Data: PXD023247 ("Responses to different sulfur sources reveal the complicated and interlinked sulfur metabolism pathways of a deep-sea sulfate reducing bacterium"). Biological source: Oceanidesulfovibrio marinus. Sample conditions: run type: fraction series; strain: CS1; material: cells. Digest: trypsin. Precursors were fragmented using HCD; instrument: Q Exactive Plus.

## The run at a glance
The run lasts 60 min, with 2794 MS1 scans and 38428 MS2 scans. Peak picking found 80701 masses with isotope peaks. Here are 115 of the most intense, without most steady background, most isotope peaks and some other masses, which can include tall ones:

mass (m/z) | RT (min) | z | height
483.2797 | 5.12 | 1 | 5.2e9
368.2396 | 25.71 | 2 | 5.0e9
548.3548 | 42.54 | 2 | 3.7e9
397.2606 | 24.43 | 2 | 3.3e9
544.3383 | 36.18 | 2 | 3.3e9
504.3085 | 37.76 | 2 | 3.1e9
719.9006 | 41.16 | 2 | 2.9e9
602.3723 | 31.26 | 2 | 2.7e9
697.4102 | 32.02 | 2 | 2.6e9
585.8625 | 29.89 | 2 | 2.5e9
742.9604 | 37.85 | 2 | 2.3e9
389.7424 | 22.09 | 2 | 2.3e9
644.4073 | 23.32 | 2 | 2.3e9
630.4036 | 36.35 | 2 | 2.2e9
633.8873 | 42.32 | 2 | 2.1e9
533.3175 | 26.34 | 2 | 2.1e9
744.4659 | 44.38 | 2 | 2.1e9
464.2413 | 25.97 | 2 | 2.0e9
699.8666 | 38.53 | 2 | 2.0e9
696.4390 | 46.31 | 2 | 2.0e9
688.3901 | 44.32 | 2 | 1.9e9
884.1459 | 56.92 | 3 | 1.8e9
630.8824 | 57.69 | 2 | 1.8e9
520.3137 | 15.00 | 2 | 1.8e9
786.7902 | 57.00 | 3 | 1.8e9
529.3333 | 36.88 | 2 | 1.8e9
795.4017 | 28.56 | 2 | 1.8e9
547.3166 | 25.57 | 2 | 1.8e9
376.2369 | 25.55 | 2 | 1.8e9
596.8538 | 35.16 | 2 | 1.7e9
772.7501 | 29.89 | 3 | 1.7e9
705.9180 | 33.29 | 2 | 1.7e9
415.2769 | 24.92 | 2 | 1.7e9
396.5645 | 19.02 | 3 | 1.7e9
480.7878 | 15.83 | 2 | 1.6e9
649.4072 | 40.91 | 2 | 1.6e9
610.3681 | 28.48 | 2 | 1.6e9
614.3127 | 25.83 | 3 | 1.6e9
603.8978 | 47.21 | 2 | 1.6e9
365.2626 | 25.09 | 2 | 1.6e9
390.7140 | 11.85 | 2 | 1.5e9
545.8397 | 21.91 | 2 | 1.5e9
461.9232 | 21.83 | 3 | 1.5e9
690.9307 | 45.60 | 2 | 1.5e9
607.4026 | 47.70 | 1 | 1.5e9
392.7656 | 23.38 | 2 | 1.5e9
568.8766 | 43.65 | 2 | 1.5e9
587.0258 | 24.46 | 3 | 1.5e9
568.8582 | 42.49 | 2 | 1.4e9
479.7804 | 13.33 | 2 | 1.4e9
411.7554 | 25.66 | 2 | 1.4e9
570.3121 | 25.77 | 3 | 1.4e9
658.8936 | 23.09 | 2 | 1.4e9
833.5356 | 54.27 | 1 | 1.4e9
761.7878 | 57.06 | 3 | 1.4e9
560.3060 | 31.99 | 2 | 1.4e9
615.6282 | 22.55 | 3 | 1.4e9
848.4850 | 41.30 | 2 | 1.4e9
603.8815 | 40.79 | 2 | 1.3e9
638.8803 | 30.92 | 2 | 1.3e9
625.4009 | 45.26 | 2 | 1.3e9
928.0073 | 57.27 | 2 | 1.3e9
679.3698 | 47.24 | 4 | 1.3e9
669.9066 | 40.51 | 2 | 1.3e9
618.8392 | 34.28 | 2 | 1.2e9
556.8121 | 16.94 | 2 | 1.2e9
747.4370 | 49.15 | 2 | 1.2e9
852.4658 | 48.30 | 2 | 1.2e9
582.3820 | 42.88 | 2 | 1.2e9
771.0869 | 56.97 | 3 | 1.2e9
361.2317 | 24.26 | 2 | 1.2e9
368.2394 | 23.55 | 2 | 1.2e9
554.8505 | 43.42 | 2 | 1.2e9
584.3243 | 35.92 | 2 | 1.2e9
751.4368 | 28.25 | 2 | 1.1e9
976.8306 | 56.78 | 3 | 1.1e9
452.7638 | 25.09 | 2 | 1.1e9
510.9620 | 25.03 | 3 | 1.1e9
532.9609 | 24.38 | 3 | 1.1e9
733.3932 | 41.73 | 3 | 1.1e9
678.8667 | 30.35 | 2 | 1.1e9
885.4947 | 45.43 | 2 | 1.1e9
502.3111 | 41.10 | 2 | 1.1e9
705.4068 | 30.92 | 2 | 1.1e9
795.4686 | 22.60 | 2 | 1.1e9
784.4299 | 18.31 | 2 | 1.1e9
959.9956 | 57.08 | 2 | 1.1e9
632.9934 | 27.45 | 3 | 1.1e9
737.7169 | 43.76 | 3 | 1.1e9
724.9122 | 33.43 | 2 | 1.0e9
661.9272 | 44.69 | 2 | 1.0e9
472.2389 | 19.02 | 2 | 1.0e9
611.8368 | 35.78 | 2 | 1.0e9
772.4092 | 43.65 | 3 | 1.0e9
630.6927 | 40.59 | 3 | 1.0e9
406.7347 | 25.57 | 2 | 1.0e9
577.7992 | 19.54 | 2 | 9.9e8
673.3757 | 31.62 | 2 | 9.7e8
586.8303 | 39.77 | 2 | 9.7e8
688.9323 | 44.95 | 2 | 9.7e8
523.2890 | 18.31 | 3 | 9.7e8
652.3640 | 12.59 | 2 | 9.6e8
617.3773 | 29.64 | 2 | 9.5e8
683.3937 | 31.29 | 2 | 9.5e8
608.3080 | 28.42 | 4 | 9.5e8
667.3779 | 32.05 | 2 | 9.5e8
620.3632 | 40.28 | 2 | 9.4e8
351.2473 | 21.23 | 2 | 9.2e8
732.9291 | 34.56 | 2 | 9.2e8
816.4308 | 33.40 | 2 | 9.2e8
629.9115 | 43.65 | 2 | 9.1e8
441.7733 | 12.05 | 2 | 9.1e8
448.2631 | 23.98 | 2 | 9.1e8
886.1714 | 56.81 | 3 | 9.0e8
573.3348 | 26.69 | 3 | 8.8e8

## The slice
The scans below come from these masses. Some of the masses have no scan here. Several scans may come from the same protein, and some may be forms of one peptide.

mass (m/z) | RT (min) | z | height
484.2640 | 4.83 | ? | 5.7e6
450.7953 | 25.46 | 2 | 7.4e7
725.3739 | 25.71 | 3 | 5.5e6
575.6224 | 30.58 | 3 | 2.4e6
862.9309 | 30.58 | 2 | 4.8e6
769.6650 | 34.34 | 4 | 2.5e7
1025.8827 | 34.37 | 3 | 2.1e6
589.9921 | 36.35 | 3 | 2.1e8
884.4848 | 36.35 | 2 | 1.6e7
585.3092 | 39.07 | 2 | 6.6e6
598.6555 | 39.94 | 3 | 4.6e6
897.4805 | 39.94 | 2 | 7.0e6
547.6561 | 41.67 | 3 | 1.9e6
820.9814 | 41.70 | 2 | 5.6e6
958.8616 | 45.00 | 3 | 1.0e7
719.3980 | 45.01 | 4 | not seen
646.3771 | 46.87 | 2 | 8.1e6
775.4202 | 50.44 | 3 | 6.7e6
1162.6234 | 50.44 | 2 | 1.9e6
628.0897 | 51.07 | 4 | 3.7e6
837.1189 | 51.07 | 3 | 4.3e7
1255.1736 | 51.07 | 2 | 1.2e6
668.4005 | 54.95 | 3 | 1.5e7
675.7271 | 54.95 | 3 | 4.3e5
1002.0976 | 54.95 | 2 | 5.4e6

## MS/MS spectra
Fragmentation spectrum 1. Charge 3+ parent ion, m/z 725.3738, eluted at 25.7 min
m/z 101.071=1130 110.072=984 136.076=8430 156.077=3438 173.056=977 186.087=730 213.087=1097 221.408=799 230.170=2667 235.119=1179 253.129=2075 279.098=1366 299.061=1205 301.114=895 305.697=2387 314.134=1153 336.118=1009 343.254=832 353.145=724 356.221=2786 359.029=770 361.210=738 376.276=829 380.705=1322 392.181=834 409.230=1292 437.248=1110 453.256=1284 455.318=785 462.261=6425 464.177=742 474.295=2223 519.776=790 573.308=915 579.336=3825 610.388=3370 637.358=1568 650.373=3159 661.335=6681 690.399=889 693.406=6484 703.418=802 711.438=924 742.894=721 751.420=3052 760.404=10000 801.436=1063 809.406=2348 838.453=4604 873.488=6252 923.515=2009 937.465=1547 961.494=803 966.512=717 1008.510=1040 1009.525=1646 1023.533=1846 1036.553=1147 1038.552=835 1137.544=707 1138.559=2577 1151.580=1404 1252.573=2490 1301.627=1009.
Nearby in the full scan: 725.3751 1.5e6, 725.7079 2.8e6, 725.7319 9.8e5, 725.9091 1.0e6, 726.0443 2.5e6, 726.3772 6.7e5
Proposed peptides:
- (+229.16)-TSGGEVLYDGQSTAGLRPH (99%)
From: ABC transporter ATP-binding protein (E8L03_13480, A0ABX6NGW8)
Interpreted peaks: 101.07 -> imm Q | 110.07 -> imm H | 136.08 -> imm Y | 156.08 -> y1 | 173.06 -> int. DG | 186.09 -> int. GQ | 230.17 -> tag ion | 235.12 -> y2-H2O | 253.13 -> y2 | 279.10 -> int. YD | 301.11 -> int. DGQ | 336.12 -> int. YDG | 392.18 -> int. LYD | 409.23 -> y3 | 464.18 -> int. YDGQ | 579.34 -> y5 | 650.37 -> y6 | 661.34 -> b5 | 751.42 -> y7 | 760.40 -> b6 | 838.45 -> y8 | 873.49 -> b7 | 961.49 -> b17^2 | 966.51 -> y9 | 1023.53 -> y10 | 1036.55 -> b8 | 1138.56 -> y11 | 1151.58 -> b9 | 1301.63 -> y12

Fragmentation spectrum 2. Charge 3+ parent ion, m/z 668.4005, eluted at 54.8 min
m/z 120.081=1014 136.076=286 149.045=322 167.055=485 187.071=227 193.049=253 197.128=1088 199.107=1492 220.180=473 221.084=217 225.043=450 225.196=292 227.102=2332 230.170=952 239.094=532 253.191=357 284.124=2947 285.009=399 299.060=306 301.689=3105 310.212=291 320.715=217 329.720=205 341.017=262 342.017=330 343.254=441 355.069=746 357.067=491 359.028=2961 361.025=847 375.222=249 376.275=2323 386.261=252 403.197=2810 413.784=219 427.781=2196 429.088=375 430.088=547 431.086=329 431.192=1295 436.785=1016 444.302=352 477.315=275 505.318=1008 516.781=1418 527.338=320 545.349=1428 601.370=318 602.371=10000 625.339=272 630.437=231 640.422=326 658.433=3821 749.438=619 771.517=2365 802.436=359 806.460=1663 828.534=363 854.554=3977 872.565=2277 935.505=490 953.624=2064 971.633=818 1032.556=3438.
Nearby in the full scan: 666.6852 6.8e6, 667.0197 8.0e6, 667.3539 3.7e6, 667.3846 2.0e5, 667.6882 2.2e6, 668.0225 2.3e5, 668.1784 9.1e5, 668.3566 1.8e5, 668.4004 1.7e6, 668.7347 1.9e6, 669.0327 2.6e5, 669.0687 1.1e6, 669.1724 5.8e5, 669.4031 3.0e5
Proposed peptides:
- (+229.16)-ITTLITVPEGFPEK(+229.16) (99%)
From: Osmotically inducible protein OsmC (DQK91_04520, A0A6P1ZK12)
Interpreted peaks: 120.08 -> imm F | 187.07 -> int. EG | 197.13 -> int. VP | 199.11 -> int. PE-CO | 227.10 -> int. PE | 230.17 -> tag ion | 284.12 -> int. PEG | 301.69 -> y3^2 | 343.25 -> b1 | 375.22 -> y4^2 | 376.28 -> y1 | 431.19 -> int. PEGF | 444.30 -> b2 | 505.32 -> y2 | 516.78 -> y7^2 | 527.34 -> b3-H2O | 545.35 -> b3 | 602.37 -> y3 | 630.44 -> a4 | 640.42 -> b4-H2O | 658.43 -> b4 | 749.44 -> y4 | 771.52 -> b5 | 806.46 -> y5 | 854.55 -> b6-H2O | 872.57 -> b6 | 935.51 -> y6 | 953.62 -> b7-H2O | 971.63 -> b7 | 1032.56 -> y7

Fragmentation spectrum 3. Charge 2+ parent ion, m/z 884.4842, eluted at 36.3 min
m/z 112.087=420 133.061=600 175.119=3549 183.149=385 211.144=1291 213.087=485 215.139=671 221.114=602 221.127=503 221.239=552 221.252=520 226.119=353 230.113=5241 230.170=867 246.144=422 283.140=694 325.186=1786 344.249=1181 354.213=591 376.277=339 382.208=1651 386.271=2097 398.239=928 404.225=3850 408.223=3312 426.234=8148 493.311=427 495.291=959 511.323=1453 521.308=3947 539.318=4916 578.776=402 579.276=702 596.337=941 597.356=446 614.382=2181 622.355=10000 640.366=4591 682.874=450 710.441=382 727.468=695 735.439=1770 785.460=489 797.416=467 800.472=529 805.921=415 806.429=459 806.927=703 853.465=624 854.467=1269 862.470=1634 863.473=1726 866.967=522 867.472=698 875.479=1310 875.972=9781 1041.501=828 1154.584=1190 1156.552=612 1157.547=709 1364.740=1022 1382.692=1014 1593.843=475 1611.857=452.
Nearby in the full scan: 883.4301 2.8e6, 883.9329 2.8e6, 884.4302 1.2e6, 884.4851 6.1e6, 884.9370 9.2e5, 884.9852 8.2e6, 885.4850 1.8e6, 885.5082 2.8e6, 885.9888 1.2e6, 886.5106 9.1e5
Proposed peptides:
- (+229.16)-RVELPFYTEGTAR (90%)
From: aminomethyltransferase (gcvT, A0ABX6NC04)
Interpreted peaks: 112.09 -> imm R-NH3 | 175.12 -> y1 | 230.11 -> int. GTA | 230.17 -> tag ion | 386.27 -> b1 | 404.23 -> y4 | 597.36 -> b3-NH3 | 614.38 -> b3 | 682.87 -> b9^2 | 710.44 -> b4-NH3 | 727.47 -> b4 | 875.48 -> precursor-H2O^2 | 875.97 -> precursor-NH3^2 | 1041.50 -> y9 | 1154.58 -> y10 | 1364.74 -> b9 | 1382.69 -> y12 | 1593.84 -> b12

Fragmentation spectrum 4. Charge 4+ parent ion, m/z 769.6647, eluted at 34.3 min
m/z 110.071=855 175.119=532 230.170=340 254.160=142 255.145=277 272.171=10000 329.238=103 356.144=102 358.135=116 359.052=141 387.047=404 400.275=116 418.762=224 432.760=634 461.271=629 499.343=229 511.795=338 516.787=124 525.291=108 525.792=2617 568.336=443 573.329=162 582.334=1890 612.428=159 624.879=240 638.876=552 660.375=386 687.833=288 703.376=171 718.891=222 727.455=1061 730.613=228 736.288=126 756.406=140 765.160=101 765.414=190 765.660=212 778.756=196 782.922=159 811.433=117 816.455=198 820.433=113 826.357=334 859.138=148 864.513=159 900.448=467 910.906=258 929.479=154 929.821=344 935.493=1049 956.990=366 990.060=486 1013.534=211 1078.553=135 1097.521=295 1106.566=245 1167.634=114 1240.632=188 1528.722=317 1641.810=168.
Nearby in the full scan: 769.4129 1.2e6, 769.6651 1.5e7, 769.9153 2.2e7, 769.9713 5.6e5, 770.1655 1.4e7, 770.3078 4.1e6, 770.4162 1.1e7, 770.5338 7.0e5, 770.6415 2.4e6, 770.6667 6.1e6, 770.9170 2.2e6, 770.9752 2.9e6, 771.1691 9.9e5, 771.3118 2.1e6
Proposed peptides:
- (+229.16)-VAVLDHGELIC(+57.02)QGK(+229.16)PEEIQNDPR (99%)
From: ABC transporter ATP-binding protein (E8L03_13480, A0ABX6NGW8)
Interpreted peaks: 110.07 -> imm H | 175.12 -> y1 | 230.17 -> tag ion | 254.16 -> y2-H2O | 255.15 -> y2-NH3 | 272.17 -> y2 | 329.24 -> b1 | 356.14 -> int. PEE | 358.14 -> int. QND | 400.28 -> b2 | 432.76 -> b6^2 | 461.27 -> b7^2 | 499.34 -> b3 | 516.79 -> b8-H2O^2 | 525.79 -> b8^2 | 573.33 -> b9-H2O^2 | 582.33 -> b9^2 | 612.43 -> b4 | 638.88 -> b10^2 | 660.38 -> b14^3 | 703.38 -> int. C(+57.02)QGK(+229.16) | 718.89 -> b11^2 | 727.46 -> b5 | 756.41 -> y11^2 | 765.16 -> precursor-H2O^4 | 765.41 -> precursor-H2O^4 13C | 765.66 -> precursor-H2O^4 13C2 | 778.76 -> b17^3 | 782.92 -> b12^2 | 811.43 -> b13^2 | 816.46 -> b18^3 | 820.43 -> y12^2 | 859.14 -> b19^3 | 864.51 -> b6 | 900.45 -> y13^2 | 935.49 -> b21^3 | 956.99 -> y14^2 | 990.06 -> b14^2 | 1013.53 -> y15^2 | 1097.52 -> y9 | 1106.57 -> y17^2 | 1167.63 -> b17^2

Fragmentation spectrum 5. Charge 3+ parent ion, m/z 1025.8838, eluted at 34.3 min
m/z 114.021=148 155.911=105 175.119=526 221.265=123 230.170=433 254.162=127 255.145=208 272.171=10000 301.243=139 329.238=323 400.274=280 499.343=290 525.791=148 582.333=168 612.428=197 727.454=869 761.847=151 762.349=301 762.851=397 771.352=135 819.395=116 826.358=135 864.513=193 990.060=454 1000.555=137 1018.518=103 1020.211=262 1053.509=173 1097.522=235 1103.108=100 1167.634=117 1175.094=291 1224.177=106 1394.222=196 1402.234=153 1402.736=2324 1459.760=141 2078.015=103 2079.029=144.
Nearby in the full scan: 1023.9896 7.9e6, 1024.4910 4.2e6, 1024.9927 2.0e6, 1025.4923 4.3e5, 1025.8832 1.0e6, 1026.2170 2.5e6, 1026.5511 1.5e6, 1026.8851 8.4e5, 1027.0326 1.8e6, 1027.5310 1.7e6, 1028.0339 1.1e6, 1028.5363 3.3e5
Same neutral mass as scan 4, at another charge and at about the same time. The peaks in common include scan 4's b6, b8^2, b9^2, b14^2, b17^2, y1, y2 and y9.
Proposed peptides:
- (+229.16)-VAVLDHGELIC(+57.02)QGK(+229.16)PEEIQNDPR (99%)
From: ABC transporter ATP-binding protein (E8L03_13480, A0ABX6NGW8)
Interpreted peaks: 175.12 -> y1 | 230.17 -> tag ion | 254.16 -> y2-H2O | 255.15 -> y2-NH3 | 272.17 -> y2 | 301.24 -> a1 | 329.24 -> b1 | 400.27 -> b2 | 499.34 -> b3 | 525.79 -> b8^2 | 582.33 -> b9^2 | 612.43 -> b4 | 727.45 -> b5 | 864.51 -> b6 | 990.06 -> b14^2 | 1020.21 -> precursor-NH3^3 | 1097.52 -> y9 | 1103.11 -> b16^2 | 1167.63 -> b17^2 | 1175.09 -> y18^2 | 1224.18 -> b18^2 | 1394.22 -> b21-NH3^2 | 1402.74 -> b21^2

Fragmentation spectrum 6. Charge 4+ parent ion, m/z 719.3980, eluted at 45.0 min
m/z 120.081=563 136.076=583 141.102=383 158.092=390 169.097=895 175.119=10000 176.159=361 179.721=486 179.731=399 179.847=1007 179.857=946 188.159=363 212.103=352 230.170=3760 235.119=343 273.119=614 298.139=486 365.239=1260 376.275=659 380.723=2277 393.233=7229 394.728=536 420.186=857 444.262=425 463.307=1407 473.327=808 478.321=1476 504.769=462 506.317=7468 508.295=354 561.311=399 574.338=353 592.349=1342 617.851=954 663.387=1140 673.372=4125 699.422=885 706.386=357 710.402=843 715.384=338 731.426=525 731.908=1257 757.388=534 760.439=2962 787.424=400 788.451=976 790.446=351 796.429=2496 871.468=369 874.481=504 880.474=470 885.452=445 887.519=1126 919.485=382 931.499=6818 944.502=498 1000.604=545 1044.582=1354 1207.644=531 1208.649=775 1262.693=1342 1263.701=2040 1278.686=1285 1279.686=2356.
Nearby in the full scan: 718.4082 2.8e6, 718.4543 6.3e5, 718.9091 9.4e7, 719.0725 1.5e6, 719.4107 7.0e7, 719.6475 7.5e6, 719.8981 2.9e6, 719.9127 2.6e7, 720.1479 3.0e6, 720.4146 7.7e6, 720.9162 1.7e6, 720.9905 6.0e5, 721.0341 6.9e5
Proposed peptides:
- (+229.16)-ALGSDPHTILLDEPAAGLNPAESK(+229.16) (99%)
From: ABC transporter ATP-binding protein (E8L03_13480, A0ABX6NGW8)
Interpreted peaks: 230.17 -> tag ion | 298.14 -> int. EPA | 376.28 -> y1 | 380.72 -> y5^2 | 463.31 -> y2 | 504.77 -> b8^2 | 561.31 -> b9^2 | 574.34 -> y3-H2O | 592.35 -> y3 | 617.85 -> b10^2 | 663.39 -> y4 | 673.37 -> b5 | 731.91 -> b12^2 | 760.44 -> y5 | 787.42 -> b13-H2O^2 | 796.43 -> b13^2 | 871.47 -> b15-H2O^2 | 874.48 -> y6 | 880.47 -> b15^2 | 944.50 -> b17^2 | 1044.58 -> y8 | 1278.69 -> y23-H2O^2
Likely interfering peptide: (+229.16)-YIPQGVLFDR (2+, m/z 718.91): 175.12 -> y1 | 506.32 -> b2 | 706.39 -> y6 | 731.43 -> b4 | 788.45 -> b5 | 887.52 -> b6 | 931.50 -> y8 | 1000.60 -> b7 | 1262.69 -> b9

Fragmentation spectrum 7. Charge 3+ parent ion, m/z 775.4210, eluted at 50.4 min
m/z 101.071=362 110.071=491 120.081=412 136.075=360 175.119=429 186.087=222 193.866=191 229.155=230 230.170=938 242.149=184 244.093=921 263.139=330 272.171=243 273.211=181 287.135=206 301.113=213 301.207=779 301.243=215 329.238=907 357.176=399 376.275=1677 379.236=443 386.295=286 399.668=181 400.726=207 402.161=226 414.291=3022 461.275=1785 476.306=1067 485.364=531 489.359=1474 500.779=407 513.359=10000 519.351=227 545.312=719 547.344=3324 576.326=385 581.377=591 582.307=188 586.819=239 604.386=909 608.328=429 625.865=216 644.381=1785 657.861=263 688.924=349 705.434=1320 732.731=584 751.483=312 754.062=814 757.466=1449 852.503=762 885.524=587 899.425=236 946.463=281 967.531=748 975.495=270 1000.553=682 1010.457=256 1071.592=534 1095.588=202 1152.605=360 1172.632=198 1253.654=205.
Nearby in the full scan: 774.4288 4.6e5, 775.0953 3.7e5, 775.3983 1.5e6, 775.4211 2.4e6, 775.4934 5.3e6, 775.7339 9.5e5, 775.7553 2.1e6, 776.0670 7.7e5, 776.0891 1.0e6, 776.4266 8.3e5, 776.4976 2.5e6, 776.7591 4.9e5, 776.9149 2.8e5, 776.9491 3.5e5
Proposed peptides:
- (+229.16)-SLDVLQDATGQDFTDLK(+229.16) (99%)
From: aminomethyltransferase (gcvT, A0ABX6NC04)
Interpreted peaks: 101.07 -> imm Q | 120.08 -> imm F | 230.17 -> tag ion | 287.14 -> int. TGQ | 301.11 -> int. GQD | 357.18 -> int. LQD | 376.28 -> y1 | 402.16 -> int. TGQD | 489.36 -> y2 | 545.31 -> b3 | 604.39 -> y3 | 644.38 -> b4 | 705.43 -> y4 | 757.47 -> b5 | 852.50 -> y5 | 885.52 -> b6 | 967.53 -> y6 | 1000.55 -> b7 | 1071.59 -> b8 | 1095.59 -> y7 | 1152.61 -> y8 | 1172.63 -> b9 | 1253.65 -> y9

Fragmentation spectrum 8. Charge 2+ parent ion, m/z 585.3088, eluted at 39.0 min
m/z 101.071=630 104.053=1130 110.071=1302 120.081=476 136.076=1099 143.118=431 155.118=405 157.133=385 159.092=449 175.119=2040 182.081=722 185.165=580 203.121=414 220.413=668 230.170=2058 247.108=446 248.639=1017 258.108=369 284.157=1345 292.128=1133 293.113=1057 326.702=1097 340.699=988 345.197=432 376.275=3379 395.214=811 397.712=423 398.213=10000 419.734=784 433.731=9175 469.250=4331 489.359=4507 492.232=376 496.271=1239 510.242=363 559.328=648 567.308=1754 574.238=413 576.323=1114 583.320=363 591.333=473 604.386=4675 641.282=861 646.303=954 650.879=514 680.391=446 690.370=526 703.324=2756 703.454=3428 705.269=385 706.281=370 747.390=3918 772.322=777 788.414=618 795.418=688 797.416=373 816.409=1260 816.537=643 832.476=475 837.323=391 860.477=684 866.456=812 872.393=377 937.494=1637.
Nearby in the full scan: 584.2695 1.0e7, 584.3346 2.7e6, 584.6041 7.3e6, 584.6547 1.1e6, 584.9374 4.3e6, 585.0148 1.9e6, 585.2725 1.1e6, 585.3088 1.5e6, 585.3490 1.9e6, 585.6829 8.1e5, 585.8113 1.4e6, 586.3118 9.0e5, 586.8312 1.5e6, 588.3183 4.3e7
Proposed peptides:
- (+229.16)-VETMGIQY (75%)
- anything else (25%)
From: GNAT family N-acetyltransferase (E8L03_20065, A0ABX6NKE5), if the peptide is right
Interpreted peaks: 101.07 -> imm Q | 104.05 -> imm M | 136.08 -> imm Y | 182.08 -> y1 | 230.17 -> tag ion | 292.13 -> y2-H2O | 293.11 -> y2-NH3 | 559.33 -> b3 | 690.37 -> b4 | 747.39 -> b5 | 832.48 -> a6 | 860.48 -> b6

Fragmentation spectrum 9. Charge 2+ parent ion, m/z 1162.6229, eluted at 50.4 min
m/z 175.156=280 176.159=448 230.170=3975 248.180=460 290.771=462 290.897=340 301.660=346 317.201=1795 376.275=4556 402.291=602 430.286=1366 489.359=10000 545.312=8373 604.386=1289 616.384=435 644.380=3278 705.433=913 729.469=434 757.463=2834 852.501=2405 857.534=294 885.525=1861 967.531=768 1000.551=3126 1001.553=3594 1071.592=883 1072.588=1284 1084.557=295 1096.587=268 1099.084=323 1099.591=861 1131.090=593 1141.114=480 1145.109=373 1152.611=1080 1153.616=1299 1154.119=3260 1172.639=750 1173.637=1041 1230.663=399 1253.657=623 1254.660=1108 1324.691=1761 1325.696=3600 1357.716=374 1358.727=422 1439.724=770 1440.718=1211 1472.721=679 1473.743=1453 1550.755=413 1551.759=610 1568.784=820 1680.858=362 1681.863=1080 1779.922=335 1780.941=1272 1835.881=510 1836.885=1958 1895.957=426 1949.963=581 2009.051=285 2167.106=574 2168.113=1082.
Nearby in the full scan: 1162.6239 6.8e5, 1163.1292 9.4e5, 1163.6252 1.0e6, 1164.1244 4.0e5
The same neutral mass as scan 7, in a different charge state and at about the same time. Shared peaks include that scan's y1, y2, y3, y4, y5, y6, y8 and y9.
Proposed peptides:
- (+229.16)-SLDVLQDATGQDFTDLK(+229.16) (99%)
From: aminomethyltransferase (gcvT, A0ABX6NC04)
Interpreted peaks: 230.17 -> tag ion | 317.20 -> b1 | 376.28 -> y1 | 402.29 -> a2 | 430.29 -> b2 | 489.36 -> y2 | 545.31 -> b3 | 604.39 -> y3 | 616.38 -> a4 | 644.38 -> b4 | 705.43 -> y4 | 729.47 -> a5 | 757.46 -> b5 | 852.50 -> y5 | 857.53 -> a6 | 885.53 -> b6 | 967.53 -> y6 | 1000.55 -> b7 | 1001.55 -> b7 13C | 1071.59 -> b8 | 1152.61 -> y8 | 1153.62 -> precursor-H2O^2 | 1154.12 -> precursor-H2O^2 13C | 1172.64 -> b9 | 1173.64 -> b9 13C | 1253.66 -> y9 | 1324.69 -> y10 | 1357.72 -> b11 | 1358.73 -> b11 13C | 1439.72 -> y11 | 1440.72 -> y11 13C | 1550.76 -> y12-NH3 | 1551.76 -> y12-NH3 13C | 1680.86 -> y13 | 1779.92 -> y14 | 1835.88 -> b15

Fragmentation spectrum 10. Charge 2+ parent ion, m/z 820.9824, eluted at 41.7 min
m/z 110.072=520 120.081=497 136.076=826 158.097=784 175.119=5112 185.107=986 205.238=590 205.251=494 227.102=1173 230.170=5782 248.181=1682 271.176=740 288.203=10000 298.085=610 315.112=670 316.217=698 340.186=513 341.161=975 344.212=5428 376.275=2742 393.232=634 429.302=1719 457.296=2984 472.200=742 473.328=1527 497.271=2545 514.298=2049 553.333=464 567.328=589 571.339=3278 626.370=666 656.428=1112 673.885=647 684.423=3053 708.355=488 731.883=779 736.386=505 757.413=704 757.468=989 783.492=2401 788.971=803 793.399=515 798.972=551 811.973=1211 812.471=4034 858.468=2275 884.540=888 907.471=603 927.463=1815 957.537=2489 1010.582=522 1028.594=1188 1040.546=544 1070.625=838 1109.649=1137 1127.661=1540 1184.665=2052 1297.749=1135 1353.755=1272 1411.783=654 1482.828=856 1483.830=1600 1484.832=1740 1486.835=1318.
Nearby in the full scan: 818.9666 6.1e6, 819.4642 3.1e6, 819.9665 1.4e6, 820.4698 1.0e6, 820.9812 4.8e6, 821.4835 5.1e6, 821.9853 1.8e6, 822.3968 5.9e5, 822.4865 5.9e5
Proposed peptides:
- (+229.16)-NINIVTGSVPEIR (99%)
From: GNAT family N-acetyltransferase (E8L03_20065, A0ABX6NKE5)
Interpreted peaks: 175.12 -> y1 | 227.10 -> int. PE | 230.17 -> tag ion | 271.18 -> y2-NH3 | 288.20 -> y2 | 316.22 -> a1 | 340.19 -> int. PEI | 344.21 -> b1 | 429.30 -> a2 | 457.30 -> b2 | 497.27 -> y4-NH3 | 514.30 -> y4 | 553.33 -> b3-H2O | 571.34 -> b3 | 656.43 -> a4 | 684.42 -> b4 | 757.41 -> y7 | 783.49 -> b5 | 811.97 -> precursor-H2O^2 | 812.47 -> precursor-NH3^2 | 858.47 -> y8 | 884.54 -> b6 | 957.54 -> y9 | 1010.58 -> b8-H2O | 1028.59 -> b8 | 1070.63 -> y10 | 1109.65 -> b9-H2O | 1127.66 -> b9 | 1184.67 -> y11 | 1297.75 -> y12 | 1353.76 -> b11

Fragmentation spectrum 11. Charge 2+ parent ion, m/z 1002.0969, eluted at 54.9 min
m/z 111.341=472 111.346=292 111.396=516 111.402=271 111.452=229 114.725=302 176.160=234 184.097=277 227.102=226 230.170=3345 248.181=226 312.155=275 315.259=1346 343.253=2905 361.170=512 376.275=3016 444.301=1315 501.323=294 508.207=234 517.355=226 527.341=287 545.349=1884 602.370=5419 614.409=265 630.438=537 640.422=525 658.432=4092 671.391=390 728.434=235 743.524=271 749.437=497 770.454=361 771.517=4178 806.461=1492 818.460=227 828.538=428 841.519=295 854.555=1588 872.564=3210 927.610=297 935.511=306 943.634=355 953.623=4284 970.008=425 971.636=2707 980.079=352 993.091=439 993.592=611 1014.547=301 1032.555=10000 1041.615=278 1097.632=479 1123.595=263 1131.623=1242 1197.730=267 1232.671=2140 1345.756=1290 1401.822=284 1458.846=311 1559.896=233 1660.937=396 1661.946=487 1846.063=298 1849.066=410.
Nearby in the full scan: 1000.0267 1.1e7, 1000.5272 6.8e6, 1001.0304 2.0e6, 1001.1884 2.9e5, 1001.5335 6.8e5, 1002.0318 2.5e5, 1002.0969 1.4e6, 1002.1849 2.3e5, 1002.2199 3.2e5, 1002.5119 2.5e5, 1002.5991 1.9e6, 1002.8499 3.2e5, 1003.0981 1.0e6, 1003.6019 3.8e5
The same neutral mass as scan 2, at another charge and at about the same time. Shared peaks include scan 2's b6, b7, y1, y3, y4, y5, y6 and y7.
Proposed peptides:
- (+229.16)-ITTLITVPEGFPEK(+229.16) (99%)
From: Osmotically inducible protein OsmC (DQK91_04520, A0A6P1ZK12)
Interpreted peaks: 227.10 -> int. PE | 230.17 -> tag ion | 315.26 -> a1 | 343.25 -> b1 | 376.28 -> y1 | 444.30 -> b2 | 517.36 -> a3 | 527.34 -> b3-H2O | 545.35 -> b3 | 602.37 -> y3 | 630.44 -> a4 | 640.42 -> b4-H2O | 658.43 -> b4 | 743.52 -> a5 | 749.44 -> y4 | 771.52 -> b5 | 806.46 -> y5 | 854.56 -> b6-H2O | 872.56 -> b6 | 935.51 -> y6 | 943.63 -> a7 | 953.62 -> b7-H2O | 971.64 -> b7 | 993.09 -> precursor-H2O^2 | 993.59 -> precursor-H2O^2 13C | 1014.55 -> y7-H2O | 1032.56 -> y7 | 1131.62 -> y8 | 1197.73 -> b9 | 1232.67 -> y9 | 1345.76 -> y10 | 1401.82 -> b11 | 1458.85 -> y11 | 1559.90 -> y12 | 1660.94 -> y13 | 1661.95 -> y13 13C

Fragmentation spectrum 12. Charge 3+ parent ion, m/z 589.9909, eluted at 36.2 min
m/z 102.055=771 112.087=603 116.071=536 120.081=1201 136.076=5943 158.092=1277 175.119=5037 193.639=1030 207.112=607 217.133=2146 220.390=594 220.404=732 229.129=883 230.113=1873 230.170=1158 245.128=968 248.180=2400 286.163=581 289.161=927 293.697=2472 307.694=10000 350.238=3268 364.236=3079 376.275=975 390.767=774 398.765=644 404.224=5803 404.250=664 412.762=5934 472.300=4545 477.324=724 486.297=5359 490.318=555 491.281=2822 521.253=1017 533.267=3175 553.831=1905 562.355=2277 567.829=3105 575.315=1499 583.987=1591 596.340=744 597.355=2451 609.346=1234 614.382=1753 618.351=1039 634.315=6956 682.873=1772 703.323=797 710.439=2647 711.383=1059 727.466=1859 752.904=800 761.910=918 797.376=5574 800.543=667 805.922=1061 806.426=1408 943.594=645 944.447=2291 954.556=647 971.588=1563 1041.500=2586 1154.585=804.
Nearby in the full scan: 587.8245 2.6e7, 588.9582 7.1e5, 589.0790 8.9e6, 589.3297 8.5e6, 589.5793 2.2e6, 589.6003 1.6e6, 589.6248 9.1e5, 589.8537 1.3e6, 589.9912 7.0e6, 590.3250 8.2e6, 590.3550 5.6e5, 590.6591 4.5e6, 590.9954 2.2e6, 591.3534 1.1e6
The same neutral mass as scan 3, in a different charge state and at about the same time. The peaks in common include scan 3's b3, b4, b9^2, y1, y4, y9 and y10.
Proposed peptides:
- (+229.16)-RVELPFYTEGTAR (99%)
From: aminomethyltransferase (gcvT, A0ABX6NC04)
Interpreted peaks: 102.06 -> imm E | 112.09 -> imm R-NH3 | 120.08 -> imm F | 136.08 -> imm Y | 158.09 -> y1-NH3 | 175.12 -> y1 | 193.64 -> b1^2 | 217.13 -> int. PF-CO | 229.13 -> y2-NH3 | 230.11 -> int. GTA | 230.17 -> tag ion | 245.13 -> int. PF | 307.69 -> b3^2 | 364.24 -> b4^2 | 404.22 -> y4 | 404.25 -> b5-NH3^2 | 412.76 -> b5^2 | 486.30 -> b6^2 | 521.25 -> y9^2 | 533.27 -> y5 | 567.83 -> b7^2 | 583.99 -> precursor-H2O^3 | 597.36 -> b3-NH3 | 609.35 -> b8-H2O^2 | 614.38 -> b3 | 618.35 -> b8^2 | 634.32 -> y6 | 682.87 -> b9^2 | 710.44 -> b4-NH3 | 711.38 -> b10^2 | 727.47 -> b4 | 752.90 -> b11-H2O^2 | 761.91 -> b11^2 | 797.38 -> y7 | 943.59 -> a6 | 944.45 -> y8 | 954.56 -> b6-NH3 | 971.59 -> b6 | 1041.50 -> y9 | 1154.59 -> y10

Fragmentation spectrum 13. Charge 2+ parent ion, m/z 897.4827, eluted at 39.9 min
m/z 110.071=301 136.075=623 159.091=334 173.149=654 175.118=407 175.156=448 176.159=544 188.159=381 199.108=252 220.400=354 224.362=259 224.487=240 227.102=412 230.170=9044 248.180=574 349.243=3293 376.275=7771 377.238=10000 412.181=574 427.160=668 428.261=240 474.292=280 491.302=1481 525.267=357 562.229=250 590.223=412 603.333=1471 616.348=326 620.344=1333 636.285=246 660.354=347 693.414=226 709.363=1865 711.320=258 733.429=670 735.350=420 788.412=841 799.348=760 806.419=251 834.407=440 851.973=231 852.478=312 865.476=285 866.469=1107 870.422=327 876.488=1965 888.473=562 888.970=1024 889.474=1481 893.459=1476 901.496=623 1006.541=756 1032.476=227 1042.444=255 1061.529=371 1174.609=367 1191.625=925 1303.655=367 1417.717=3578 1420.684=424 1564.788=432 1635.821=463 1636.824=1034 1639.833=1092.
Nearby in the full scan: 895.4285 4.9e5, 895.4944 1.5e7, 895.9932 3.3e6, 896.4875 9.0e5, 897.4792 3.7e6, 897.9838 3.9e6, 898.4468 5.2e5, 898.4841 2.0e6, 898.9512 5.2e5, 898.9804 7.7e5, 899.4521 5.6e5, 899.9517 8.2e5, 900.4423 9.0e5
Proposed peptides:
- (+229.16)-FPEGQIC(+57.02)IEDK(+229.16) (99%)
From: GNAT family N-acetyltransferase (E8L03_20065, A0ABX6NKE5)
Interpreted peaks: 199.11 -> int. PE-CO | 227.10 -> int. PE | 230.17 -> tag ion | 349.24 -> a1 | 376.28 -> y1 | 377.24 -> b1 | 412.18 -> int. PEGQ | 474.29 -> b2 | 491.30 -> y2 | 525.27 -> int. PEGQI | 603.33 -> b3 | 620.34 -> y3 | 660.35 -> b4 | 709.36 -> y10^2 | 733.43 -> y4 | 788.41 -> b5 | 888.47 -> precursor-H2O^2 | 888.97 -> precursor-NH3^2 | 889.47 -> precursor-NH3^2 13C | 893.46 -> y5 | 901.50 -> b6 | 1006.54 -> y6 | 1061.53 -> b7 | 1174.61 -> b8 | 1191.63 -> y8 | 1303.66 -> b9 | 1417.72 -> y10

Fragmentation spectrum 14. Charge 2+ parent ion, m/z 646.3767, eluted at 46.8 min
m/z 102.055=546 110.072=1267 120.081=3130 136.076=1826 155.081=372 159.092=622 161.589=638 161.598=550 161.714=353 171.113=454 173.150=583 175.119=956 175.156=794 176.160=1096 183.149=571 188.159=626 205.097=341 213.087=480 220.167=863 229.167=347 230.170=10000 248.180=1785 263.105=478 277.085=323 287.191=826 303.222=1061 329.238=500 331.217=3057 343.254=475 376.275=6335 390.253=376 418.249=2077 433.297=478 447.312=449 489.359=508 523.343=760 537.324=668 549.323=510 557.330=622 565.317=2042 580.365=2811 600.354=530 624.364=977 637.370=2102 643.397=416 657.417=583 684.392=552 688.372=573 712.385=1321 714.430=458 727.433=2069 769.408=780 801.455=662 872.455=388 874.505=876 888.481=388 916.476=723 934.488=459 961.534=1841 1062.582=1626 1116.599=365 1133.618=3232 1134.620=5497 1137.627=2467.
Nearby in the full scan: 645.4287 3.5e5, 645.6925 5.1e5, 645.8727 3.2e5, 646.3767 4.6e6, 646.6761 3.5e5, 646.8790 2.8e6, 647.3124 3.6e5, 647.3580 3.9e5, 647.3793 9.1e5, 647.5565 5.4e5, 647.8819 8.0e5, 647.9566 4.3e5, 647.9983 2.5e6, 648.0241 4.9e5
Proposed peptides:
- (+229.16)-TSFFGFK(+229.16) (99%)
From: DUF1499 domain-containing protein (DQK91_00925, A0A6P1ZMF7)
Interpreted peaks: 120.08 -> imm F | 230.17 -> tag ion | 303.22 -> a1 | 331.22 -> b1 | 376.28 -> y1 | 390.25 -> a2 | 418.25 -> b2 | 523.34 -> y2 | 537.32 -> a3 | 565.32 -> b3 | 580.37 -> y3 | 637.37 -> precursor-H2O^2 | 684.39 -> a4 | 712.39 -> b4 | 727.43 -> y4 | 769.41 -> b5 | 874.51 -> y5 | 888.48 -> a6 | 916.48 -> b6 | 961.53 -> y6

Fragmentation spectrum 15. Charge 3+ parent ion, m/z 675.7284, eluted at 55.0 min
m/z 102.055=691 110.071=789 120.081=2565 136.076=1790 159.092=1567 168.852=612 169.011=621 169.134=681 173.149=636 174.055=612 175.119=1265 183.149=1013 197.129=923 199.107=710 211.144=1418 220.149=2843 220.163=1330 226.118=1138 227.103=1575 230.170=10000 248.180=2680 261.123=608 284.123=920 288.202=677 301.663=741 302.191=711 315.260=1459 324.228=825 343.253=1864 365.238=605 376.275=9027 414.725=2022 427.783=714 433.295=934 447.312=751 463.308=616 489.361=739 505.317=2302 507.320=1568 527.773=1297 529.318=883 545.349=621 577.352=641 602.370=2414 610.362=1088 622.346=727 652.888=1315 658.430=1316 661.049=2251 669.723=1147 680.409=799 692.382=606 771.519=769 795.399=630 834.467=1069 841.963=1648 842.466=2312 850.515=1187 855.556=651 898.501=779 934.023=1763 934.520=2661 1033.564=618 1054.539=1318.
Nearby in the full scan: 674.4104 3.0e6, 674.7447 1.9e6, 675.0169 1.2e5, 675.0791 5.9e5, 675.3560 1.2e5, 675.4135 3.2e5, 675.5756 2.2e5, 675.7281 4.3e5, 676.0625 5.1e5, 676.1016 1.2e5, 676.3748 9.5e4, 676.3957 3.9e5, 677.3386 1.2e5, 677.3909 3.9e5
Relative to scan 2, the neutral mass is about 21.98 Da heavier. The peaks in common include that scan's b1, b3, b4, b5, y1, y2 and y3. Shifted by that mass, divided by the ion's charge: that scan's y7 to 1054.54, y7^2 to 527.77.
Proposed peptides:
- (+229.16)-ITTLITVPEGFPEK(+229.16) with a sodium ion in place of a proton (+21.982 Da); the site is not settled (90%)
From: Osmotically inducible protein OsmC (DQK91_04520, A0A6P1ZK12)
Interpreted peaks: 102.06 -> imm E | 120.08 -> imm F | 230.17 -> tag ion | 315.26 -> a1 | 343.25 -> b1 | 376.28 -> y1 | 505.32 -> y2 | 527.77 -> y7^2 | 545.35 -> b3 | 602.37 -> y3 | 658.43 -> b4 | 669.72 -> precursor-H2O^3 | 771.52 -> b5 | 841.96 -> y13^2 | 842.47 -> y13^2 13C | 1054.54 -> y7

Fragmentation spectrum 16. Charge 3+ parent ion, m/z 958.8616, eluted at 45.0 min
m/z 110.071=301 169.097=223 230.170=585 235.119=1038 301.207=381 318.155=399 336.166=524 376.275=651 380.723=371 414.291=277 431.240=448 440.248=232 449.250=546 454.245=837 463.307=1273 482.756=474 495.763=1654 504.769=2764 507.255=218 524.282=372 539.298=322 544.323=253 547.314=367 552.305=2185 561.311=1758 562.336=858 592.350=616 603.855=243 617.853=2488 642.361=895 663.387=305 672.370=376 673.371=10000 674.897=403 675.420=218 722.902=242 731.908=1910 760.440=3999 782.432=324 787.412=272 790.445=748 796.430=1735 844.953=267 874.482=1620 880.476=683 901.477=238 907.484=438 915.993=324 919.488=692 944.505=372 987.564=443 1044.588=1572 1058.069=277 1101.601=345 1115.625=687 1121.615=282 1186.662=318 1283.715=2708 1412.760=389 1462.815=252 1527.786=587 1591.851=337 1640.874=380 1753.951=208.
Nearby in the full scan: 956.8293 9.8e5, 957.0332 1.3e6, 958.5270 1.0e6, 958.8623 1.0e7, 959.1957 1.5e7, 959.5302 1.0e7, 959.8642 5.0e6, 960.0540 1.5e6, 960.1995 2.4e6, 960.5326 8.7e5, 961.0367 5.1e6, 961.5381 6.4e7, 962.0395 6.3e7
Same neutral mass as scan 6, at another charge and at about the same time. Recurring here: that scan's y1, y2, y3, y4, y5, y5^2, y6 and y8.
Proposed peptides:
- (+229.16)-ALGSDPHTILLDEPAAGLNPAESK(+229.16) (99%)
From: ABC transporter ATP-binding protein (E8L03_13480, A0ABX6NGW8)
Interpreted peaks: 110.07 -> imm H | 169.10 -> int. PA | 230.17 -> tag ion | 235.12 -> int. PH | 301.21 -> b1 | 318.16 -> int. PHT-H2O | 336.17 -> int. PHT | 376.28 -> y1 | 380.72 -> y5^2 | 414.29 -> b2 | 449.25 -> int. PHTI | 454.25 -> b7^2 | 463.31 -> y2 | 495.76 -> b8-H2O^2 | 504.77 -> b8^2 | 524.28 -> int. PAAGLN | 552.31 -> b9-H2O^2 | 561.31 -> b9^2 | 562.34 -> int. PHTIL | 592.35 -> y3 | 617.85 -> b10^2 | 642.36 -> y11^2 | 663.39 -> y4 | 673.37 -> b5 | 675.42 -> int. PHTILL | 722.90 -> b12-H2O^2 | 731.91 -> b12^2 | 760.44 -> y5 | 796.43 -> b13^2 | 844.95 -> b14^2 | 874.48 -> y6 | 880.48 -> b15^2 | 907.48 -> b7 | 915.99 -> b16^2 | 944.51 -> b17^2 | 987.56 -> y7 | 1044.59 -> y8 | 1058.07 -> b19^2 | 1101.60 -> y19^2 | 1115.63 -> y9 | 1121.62 -> b9 | 1186.66 -> y10 | 1283.72 -> y11 | 1412.76 -> y12 | 1462.82 -> b12 | 1527.79 -> y13 | 1591.85 -> b13 | 1640.87 -> y14 | 1753.95 -> y15

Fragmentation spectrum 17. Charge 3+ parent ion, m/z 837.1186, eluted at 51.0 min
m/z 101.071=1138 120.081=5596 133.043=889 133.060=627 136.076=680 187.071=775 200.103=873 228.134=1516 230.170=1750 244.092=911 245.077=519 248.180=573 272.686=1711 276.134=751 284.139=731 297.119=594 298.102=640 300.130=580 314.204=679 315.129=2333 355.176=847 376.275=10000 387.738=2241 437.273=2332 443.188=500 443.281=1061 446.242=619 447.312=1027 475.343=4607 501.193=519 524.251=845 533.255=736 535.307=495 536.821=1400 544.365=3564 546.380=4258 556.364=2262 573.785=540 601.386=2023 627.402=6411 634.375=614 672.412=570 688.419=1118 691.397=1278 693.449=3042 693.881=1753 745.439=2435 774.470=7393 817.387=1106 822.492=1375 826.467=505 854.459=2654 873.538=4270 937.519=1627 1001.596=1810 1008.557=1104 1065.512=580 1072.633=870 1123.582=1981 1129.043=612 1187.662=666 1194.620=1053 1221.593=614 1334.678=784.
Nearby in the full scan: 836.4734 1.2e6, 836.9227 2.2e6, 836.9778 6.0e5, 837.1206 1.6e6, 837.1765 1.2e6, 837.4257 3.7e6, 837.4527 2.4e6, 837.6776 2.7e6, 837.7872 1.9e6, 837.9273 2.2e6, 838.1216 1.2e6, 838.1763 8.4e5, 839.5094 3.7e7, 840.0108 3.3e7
Proposed peptides:
- (+229.16)-AAALAFVQADQADADEFAVK(+229.16) (99%)
From: aminomethyltransferase (gcvT, A0ABX6NC04)
Interpreted peaks: 101.07 -> imm Q | 120.08 -> imm F | 187.07 -> int. AD | 200.10 -> int. QA | 228.13 -> int. VQ | 230.17 -> tag ion | 244.09 -> int. DQ | 245.08 -> int. DE | 315.13 -> int. QAD | 376.28 -> y1 | 443.19 -> int. QADQ | 443.28 -> b3 | 446.24 -> int. AFVQ | 475.34 -> y2 | 546.38 -> y3 | 556.36 -> b4 | 627.40 -> b5 | 693.45 -> y4 | 774.47 -> b6 | 822.49 -> y5 | 873.54 -> b7 | 937.52 -> y6 | 1001.60 -> b8 | 1008.56 -> y7 | 1072.63 -> b9 | 1123.58 -> y8 | 1187.66 -> b10 | 1194.62 -> y9

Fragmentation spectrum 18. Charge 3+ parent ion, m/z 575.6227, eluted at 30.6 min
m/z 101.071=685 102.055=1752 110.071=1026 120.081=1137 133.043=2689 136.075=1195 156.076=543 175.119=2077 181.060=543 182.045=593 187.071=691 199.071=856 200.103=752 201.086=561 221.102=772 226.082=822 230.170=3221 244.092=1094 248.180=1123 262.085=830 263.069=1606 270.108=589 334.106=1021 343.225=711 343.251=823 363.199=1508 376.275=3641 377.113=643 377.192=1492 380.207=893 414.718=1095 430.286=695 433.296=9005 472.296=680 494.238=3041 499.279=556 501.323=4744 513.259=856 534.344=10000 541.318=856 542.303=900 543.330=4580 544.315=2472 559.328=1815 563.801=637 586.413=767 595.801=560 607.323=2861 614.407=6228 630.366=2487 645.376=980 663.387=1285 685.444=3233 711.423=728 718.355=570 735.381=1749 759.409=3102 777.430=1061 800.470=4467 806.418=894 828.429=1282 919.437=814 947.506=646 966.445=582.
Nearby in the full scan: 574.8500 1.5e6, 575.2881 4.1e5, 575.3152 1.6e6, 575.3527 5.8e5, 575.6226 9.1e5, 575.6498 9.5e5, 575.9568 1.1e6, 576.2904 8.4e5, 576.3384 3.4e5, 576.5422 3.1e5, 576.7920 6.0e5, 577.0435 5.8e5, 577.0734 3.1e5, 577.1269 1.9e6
Proposed peptides:
- (+229.16)-ELSAEC(+57.02)AQLMTSR (99%)
From: Sulfotransferase (DQK91_10535, A0A6P1ZGW5)
Interpreted peaks: 101.07 -> imm Q | 102.06 -> imm E | 133.04 -> imm C(cam) | 175.12 -> y1 | 230.17 -> tag ion | 363.20 -> y3 | 472.30 -> b2 | 494.24 -> y4 | 541.32 -> b3-H2O | 559.33 -> b3 | 607.32 -> y5 | 630.37 -> b4 | 718.36 -> y6-NH3 | 735.38 -> y6 | 759.41 -> b5 | 806.42 -> y7 | 919.44 -> b6 | 966.45 -> y8

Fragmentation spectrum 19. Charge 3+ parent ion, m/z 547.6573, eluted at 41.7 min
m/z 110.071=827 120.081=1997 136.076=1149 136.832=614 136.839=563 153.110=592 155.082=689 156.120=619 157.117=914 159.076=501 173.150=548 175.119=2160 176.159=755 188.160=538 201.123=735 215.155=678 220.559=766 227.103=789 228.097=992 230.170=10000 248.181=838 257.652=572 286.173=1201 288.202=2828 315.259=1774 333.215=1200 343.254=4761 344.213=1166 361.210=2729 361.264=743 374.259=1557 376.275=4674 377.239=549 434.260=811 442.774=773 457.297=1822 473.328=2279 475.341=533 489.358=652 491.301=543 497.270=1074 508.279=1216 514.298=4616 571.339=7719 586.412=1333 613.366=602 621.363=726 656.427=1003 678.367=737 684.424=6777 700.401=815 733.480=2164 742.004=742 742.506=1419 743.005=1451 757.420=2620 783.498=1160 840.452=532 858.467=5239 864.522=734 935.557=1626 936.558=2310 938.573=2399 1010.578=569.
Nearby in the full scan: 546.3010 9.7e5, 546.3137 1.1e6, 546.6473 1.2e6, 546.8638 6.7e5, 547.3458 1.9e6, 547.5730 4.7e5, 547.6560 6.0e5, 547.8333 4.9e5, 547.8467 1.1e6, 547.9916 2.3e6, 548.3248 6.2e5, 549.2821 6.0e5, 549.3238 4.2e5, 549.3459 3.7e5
The same neutral mass as scan 10, at another charge and at about the same time. The peaks in common include that scan's b3, b4, b5, y1, y2, y4, y7 and y8.
Proposed peptides:
- (+229.16)-NINIVTGSVPEIR (99%)
From: GNAT family N-acetyltransferase (E8L03_20065, A0ABX6NKE5)
Interpreted peaks: 175.12 -> y1 | 230.17 -> tag ion | 257.65 -> y4^2 | 288.20 -> y2 | 344.21 -> b1 | 457.30 -> b2 | 497.27 -> y4-NH3 | 514.30 -> y4 | 571.34 -> b3 | 613.37 -> y5 | 656.43 -> a4 | 684.42 -> b4 | 700.40 -> y6 | 757.42 -> y7 | 783.50 -> b5 | 840.45 -> y8-H2O | 858.47 -> y8 | 1010.58 -> b8-H2O

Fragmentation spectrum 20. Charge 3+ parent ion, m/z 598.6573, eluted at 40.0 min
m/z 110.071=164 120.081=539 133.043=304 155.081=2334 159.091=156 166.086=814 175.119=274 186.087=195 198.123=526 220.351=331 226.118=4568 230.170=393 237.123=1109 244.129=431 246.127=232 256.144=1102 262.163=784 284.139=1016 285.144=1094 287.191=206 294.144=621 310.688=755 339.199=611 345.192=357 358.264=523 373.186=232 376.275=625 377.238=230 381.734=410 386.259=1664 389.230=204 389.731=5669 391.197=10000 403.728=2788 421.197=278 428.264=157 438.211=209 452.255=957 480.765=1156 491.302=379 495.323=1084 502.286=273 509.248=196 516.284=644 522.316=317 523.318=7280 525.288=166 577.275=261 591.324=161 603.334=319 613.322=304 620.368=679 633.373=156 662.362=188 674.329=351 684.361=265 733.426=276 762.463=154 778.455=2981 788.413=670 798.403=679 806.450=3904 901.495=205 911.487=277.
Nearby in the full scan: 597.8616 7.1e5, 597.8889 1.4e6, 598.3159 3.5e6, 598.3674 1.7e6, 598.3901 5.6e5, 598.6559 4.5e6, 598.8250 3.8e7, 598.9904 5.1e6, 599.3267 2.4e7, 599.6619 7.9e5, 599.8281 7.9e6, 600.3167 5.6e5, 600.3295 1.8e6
The same neutral mass as scan 13, at another charge and at about the same time. Shared peaks include scan 13's b1, b3, b5, b6, y1, y2 and y4.
Proposed peptides:
- (+229.16)-FPEGQIC(+57.02)IEDK(+229.16) (90%)
From: GNAT family N-acetyltransferase (E8L03_20065, A0ABX6NKE5)
Interpreted peaks: 120.08 -> imm F | 133.04 -> imm C(cam) | 230.17 -> tag ion | 358.26 -> y1-H2O | 376.28 -> y1 | 377.24 -> b1 | 491.30 -> y2 | 603.33 -> b3 | 733.43 -> y4 | 788.41 -> b5 | 901.50 -> b6

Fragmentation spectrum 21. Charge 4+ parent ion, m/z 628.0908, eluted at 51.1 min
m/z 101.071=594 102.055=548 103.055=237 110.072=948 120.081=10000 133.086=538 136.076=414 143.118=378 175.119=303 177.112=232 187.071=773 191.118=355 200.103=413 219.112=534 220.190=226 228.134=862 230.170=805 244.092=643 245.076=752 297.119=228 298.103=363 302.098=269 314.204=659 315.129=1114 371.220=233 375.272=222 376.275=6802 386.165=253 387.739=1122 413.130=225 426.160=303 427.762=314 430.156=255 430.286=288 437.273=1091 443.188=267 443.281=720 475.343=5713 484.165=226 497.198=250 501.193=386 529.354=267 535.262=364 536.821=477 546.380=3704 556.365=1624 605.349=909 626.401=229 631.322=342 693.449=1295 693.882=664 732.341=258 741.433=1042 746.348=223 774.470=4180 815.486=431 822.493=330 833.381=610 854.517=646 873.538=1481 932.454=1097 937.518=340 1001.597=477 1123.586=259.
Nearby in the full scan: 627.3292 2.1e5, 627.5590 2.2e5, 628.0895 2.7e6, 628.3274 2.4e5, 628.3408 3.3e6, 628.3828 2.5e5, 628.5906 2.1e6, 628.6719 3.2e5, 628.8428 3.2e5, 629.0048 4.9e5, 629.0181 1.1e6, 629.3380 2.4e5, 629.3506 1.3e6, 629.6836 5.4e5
Same neutral mass as scan 17, in a different charge state and at about the same time. The peaks in common include that scan's b8, y1, y2, y3, y4, y5, y6 and y8.
Proposed peptides:
- (+229.16)-AAALAFVQADQADADEFAVK(+229.16) (99%)
From: aminomethyltransferase (gcvT, A0ABX6NC04)
Interpreted peaks: 101.07 -> imm Q | 102.06 -> imm E | 120.08 -> imm F | 187.07 -> int. AD | 191.12 -> int. AF-CO | 200.10 -> int. QA | 219.11 -> int. AF | 228.13 -> int. VQ | 230.17 -> tag ion | 244.09 -> int. DQ | 245.08 -> int. DE | 302.10 -> int. DAD | 315.13 -> int. QAD | 376.28 -> y1 | 386.17 -> int. ADQA | 430.16 -> int. DQAD | 443.19 -> int. QADQ | 443.28 -> b3 | 475.34 -> y2 | 529.35 -> y3-NH3 | 546.38 -> y3 | 556.37 -> b4 | 693.45 -> y4 | 774.47 -> b6 | 822.49 -> y5 | 873.54 -> b7 | 937.52 -> y6 | 1001.60 -> b8 | 1123.59 -> y8

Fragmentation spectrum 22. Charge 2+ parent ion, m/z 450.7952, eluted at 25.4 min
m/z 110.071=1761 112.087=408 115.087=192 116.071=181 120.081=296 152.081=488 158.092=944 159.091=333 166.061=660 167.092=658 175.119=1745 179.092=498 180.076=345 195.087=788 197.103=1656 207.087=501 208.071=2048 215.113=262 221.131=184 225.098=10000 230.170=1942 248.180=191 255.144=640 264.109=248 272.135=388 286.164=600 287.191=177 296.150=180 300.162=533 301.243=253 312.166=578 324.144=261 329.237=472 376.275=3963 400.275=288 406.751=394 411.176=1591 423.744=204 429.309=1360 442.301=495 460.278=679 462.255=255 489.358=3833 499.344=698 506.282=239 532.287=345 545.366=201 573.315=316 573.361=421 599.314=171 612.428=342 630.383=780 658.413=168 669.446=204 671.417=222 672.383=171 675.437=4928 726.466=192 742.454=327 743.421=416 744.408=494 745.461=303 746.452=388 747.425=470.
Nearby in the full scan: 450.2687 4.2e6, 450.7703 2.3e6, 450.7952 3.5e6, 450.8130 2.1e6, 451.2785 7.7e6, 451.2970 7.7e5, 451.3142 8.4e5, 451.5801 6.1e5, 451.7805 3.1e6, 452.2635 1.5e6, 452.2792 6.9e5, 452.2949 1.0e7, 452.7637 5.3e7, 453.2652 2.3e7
Proposed peptides:
- (+229.16)-GIVLGGR (80%)
- anything else (20%)
From: GNAT family N-acetyltransferase (E8L03_20065, A0ABX6NKE5), if the peptide is right
Interpreted peaks: 112.09 -> imm R-NH3 | 158.09 -> y1-NH3 | 175.12 -> y1 | 215.11 -> y2-NH3 | 230.17 -> tag ion | 272.14 -> y3-NH3 | 287.19 -> b1 | 400.28 -> b2 | 499.34 -> b3 | 612.43 -> b4 | 669.45 -> b5 | 726.47 -> b6

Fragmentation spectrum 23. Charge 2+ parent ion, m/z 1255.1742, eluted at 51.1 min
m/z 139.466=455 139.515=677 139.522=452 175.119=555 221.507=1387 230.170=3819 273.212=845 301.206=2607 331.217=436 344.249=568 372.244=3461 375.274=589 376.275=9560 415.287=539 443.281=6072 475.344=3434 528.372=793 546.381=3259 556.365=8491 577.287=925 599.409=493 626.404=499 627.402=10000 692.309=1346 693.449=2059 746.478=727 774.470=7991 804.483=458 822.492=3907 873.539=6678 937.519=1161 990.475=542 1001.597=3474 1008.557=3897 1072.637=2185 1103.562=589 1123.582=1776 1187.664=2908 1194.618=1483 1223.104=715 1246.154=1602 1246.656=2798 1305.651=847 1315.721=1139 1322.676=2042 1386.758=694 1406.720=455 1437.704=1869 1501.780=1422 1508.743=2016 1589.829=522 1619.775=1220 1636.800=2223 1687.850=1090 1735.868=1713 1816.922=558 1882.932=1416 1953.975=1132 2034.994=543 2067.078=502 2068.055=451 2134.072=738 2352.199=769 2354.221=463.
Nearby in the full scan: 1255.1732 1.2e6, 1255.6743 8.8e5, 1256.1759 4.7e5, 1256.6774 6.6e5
The same neutral mass as scan 17, at another charge and at about the same time. The peaks in common include that scan's y2, y3, y4, y5, y6, y7, y8 and y9.
Proposed peptides:
- (+229.16)-AAALAFVQADQADADEFAVK(+229.16) (99%)
From: aminomethyltransferase (gcvT, A0ABX6NC04)
Interpreted peaks: 230.17 -> tag ion | 273.21 -> a1 | 301.21 -> b1 | 344.25 -> a2 | 372.24 -> b2 | 376.28 -> y1 | 415.29 -> a3 | 443.28 -> b3 | 475.34 -> y2 | 528.37 -> y3-H2O | 546.38 -> y3 | 556.37 -> b4 | 599.41 -> a5 | 627.40 -> b5 | 693.45 -> y4 | 746.48 -> a6 | 774.47 -> b6 | 804.48 -> y5-H2O | 822.49 -> y5 | 873.54 -> b7 | 937.52 -> y6 | 1001.60 -> b8 | 1008.56 -> y7 | 1072.64 -> b9 | 1123.58 -> y8 | 1187.66 -> b10 | 1194.62 -> y9 | 1246.15 -> precursor-H2O^2 | 1246.66 -> precursor-NH3^2 | 1305.65 -> y10-NH3 | 1315.72 -> b11 | 1322.68 -> y10 | 1386.76 -> b12 | 1437.70 -> y11 | 1501.78 -> b13 | 1508.74 -> y12 | 1619.78 -> y13-NH3 | 1636.80 -> y13 | 1687.85 -> b15 | 1735.87 -> y14 | 1882.93 -> y15 | 1953.98 -> y16 | 2034.99 -> b18 | 2134.07 -> b19

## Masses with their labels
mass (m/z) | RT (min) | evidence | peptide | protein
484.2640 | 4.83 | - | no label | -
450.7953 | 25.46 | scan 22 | (+229.16)-GIVLGGR (uncertain) | GNAT family N-acetyltransferase (A0ABX6NKE5), if the peptide is right
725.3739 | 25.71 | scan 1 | (+229.16)-TSGGEVLYDGQSTAGLRPH | ABC transporter ATP-binding protein (A0ABX6NGW8)
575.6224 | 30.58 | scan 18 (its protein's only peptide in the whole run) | (+229.16)-ELSAEC(+57.02)AQLMTSR | Sulfotransferase (A0A6P1ZGW5) (rests on one peptide)
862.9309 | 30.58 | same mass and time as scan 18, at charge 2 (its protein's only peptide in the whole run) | (+229.16)-ELSAEC(+57.02)AQLMTSR | Sulfotransferase (A0A6P1ZGW5) (rests on one peptide)
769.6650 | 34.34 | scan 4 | (+229.16)-VAVLDHGELIC(+57.02)QGK(+229.16)PEEIQNDPR | ABC transporter ATP-binding protein (A0ABX6NGW8)
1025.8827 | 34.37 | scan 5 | (+229.16)-VAVLDHGELIC(+57.02)QGK(+229.16)PEEIQNDPR | ABC transporter ATP-binding protein (A0ABX6NGW8)
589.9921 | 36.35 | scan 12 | (+229.16)-RVELPFYTEGTAR | gcvT
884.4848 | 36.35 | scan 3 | (+229.16)-RVELPFYTEGTAR | gcvT
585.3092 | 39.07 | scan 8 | (+229.16)-VETMGIQY (uncertain) | GNAT family N-acetyltransferase (A0ABX6NKE5), if the peptide is right
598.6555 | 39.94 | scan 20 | (+229.16)-FPEGQIC(+57.02)IEDK(+229.16) | GNAT family N-acetyltransferase (A0ABX6NKE5)
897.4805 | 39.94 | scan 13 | (+229.16)-FPEGQIC(+57.02)IEDK(+229.16) | GNAT family N-acetyltransferase (A0ABX6NKE5)
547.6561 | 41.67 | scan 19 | (+229.16)-NINIVTGSVPEIR | GNAT family N-acetyltransferase (A0ABX6NKE5)
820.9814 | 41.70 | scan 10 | (+229.16)-NINIVTGSVPEIR | GNAT family N-acetyltransferase (A0ABX6NKE5)
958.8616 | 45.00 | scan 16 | (+229.16)-ALGSDPHTILLDEPAAGLNPAESK(+229.16) | ABC transporter ATP-binding protein (A0ABX6NGW8)
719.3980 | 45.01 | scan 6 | (+229.16)-ALGSDPHTILLDEPAAGLNPAESK(+229.16) | ABC transporter ATP-binding protein (A0ABX6NGW8)
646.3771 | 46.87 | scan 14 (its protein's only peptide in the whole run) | (+229.16)-TSFFGFK(+229.16) | DUF1499 domain-containing protein (A0A6P1ZMF7) (rests on one peptide)
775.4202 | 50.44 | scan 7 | (+229.16)-SLDVLQDATGQDFTDLK(+229.16) | gcvT
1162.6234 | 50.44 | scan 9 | (+229.16)-SLDVLQDATGQDFTDLK(+229.16) | gcvT
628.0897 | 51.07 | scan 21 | (+229.16)-AAALAFVQADQADADEFAVK(+229.16) | gcvT
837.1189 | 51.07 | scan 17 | (+229.16)-AAALAFVQADQADADEFAVK(+229.16) | gcvT
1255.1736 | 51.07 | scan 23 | (+229.16)-AAALAFVQADQADADEFAVK(+229.16) | gcvT
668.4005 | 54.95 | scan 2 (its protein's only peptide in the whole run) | (+229.16)-ITTLITVPEGFPEK(+229.16) | Osmotically inducible protein OsmC (A0A6P1ZK12) (rests on one peptide)
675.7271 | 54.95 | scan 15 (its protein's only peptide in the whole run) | (+229.16)-ITTLITVPEGFPEK(+229.16) and a sodium ion in place of a proton (+21.982 Da), position not fixed by the fragments | Osmotically inducible protein OsmC (A0A6P1ZK12) (rests on one peptide)
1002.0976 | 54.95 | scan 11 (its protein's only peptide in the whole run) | (+229.16)-ITTLITVPEGFPEK(+229.16) | Osmotically inducible protein OsmC (A0A6P1ZK12) (rests on one peptide)

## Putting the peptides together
- Scans 1, 4, 5, 6 and 16: 3 peptides of ABC transporter ATP-binding protein (E8L03_13480, A0ABX6NGW8). These scans cover residues 55-73, 165-188 and 221-243 of its 256 residues.
- Scans 3, 7, 9, 12, 17, 21 and 23: 3 peptides of aminomethyltransferase (gcvT, A0ABX6NC04). These scans cover residues 156-172, 319-338 and 348-360 of its 364 residues.
- Scans 10, 13, 19 and 20: 2 peptides of GNAT family N-acetyltransferase (E8L03_20065, A0ABX6NKE5). These scans cover residues 50-60 and 307-319 of its 511 residues. Scans 8 and 22 may belong here too.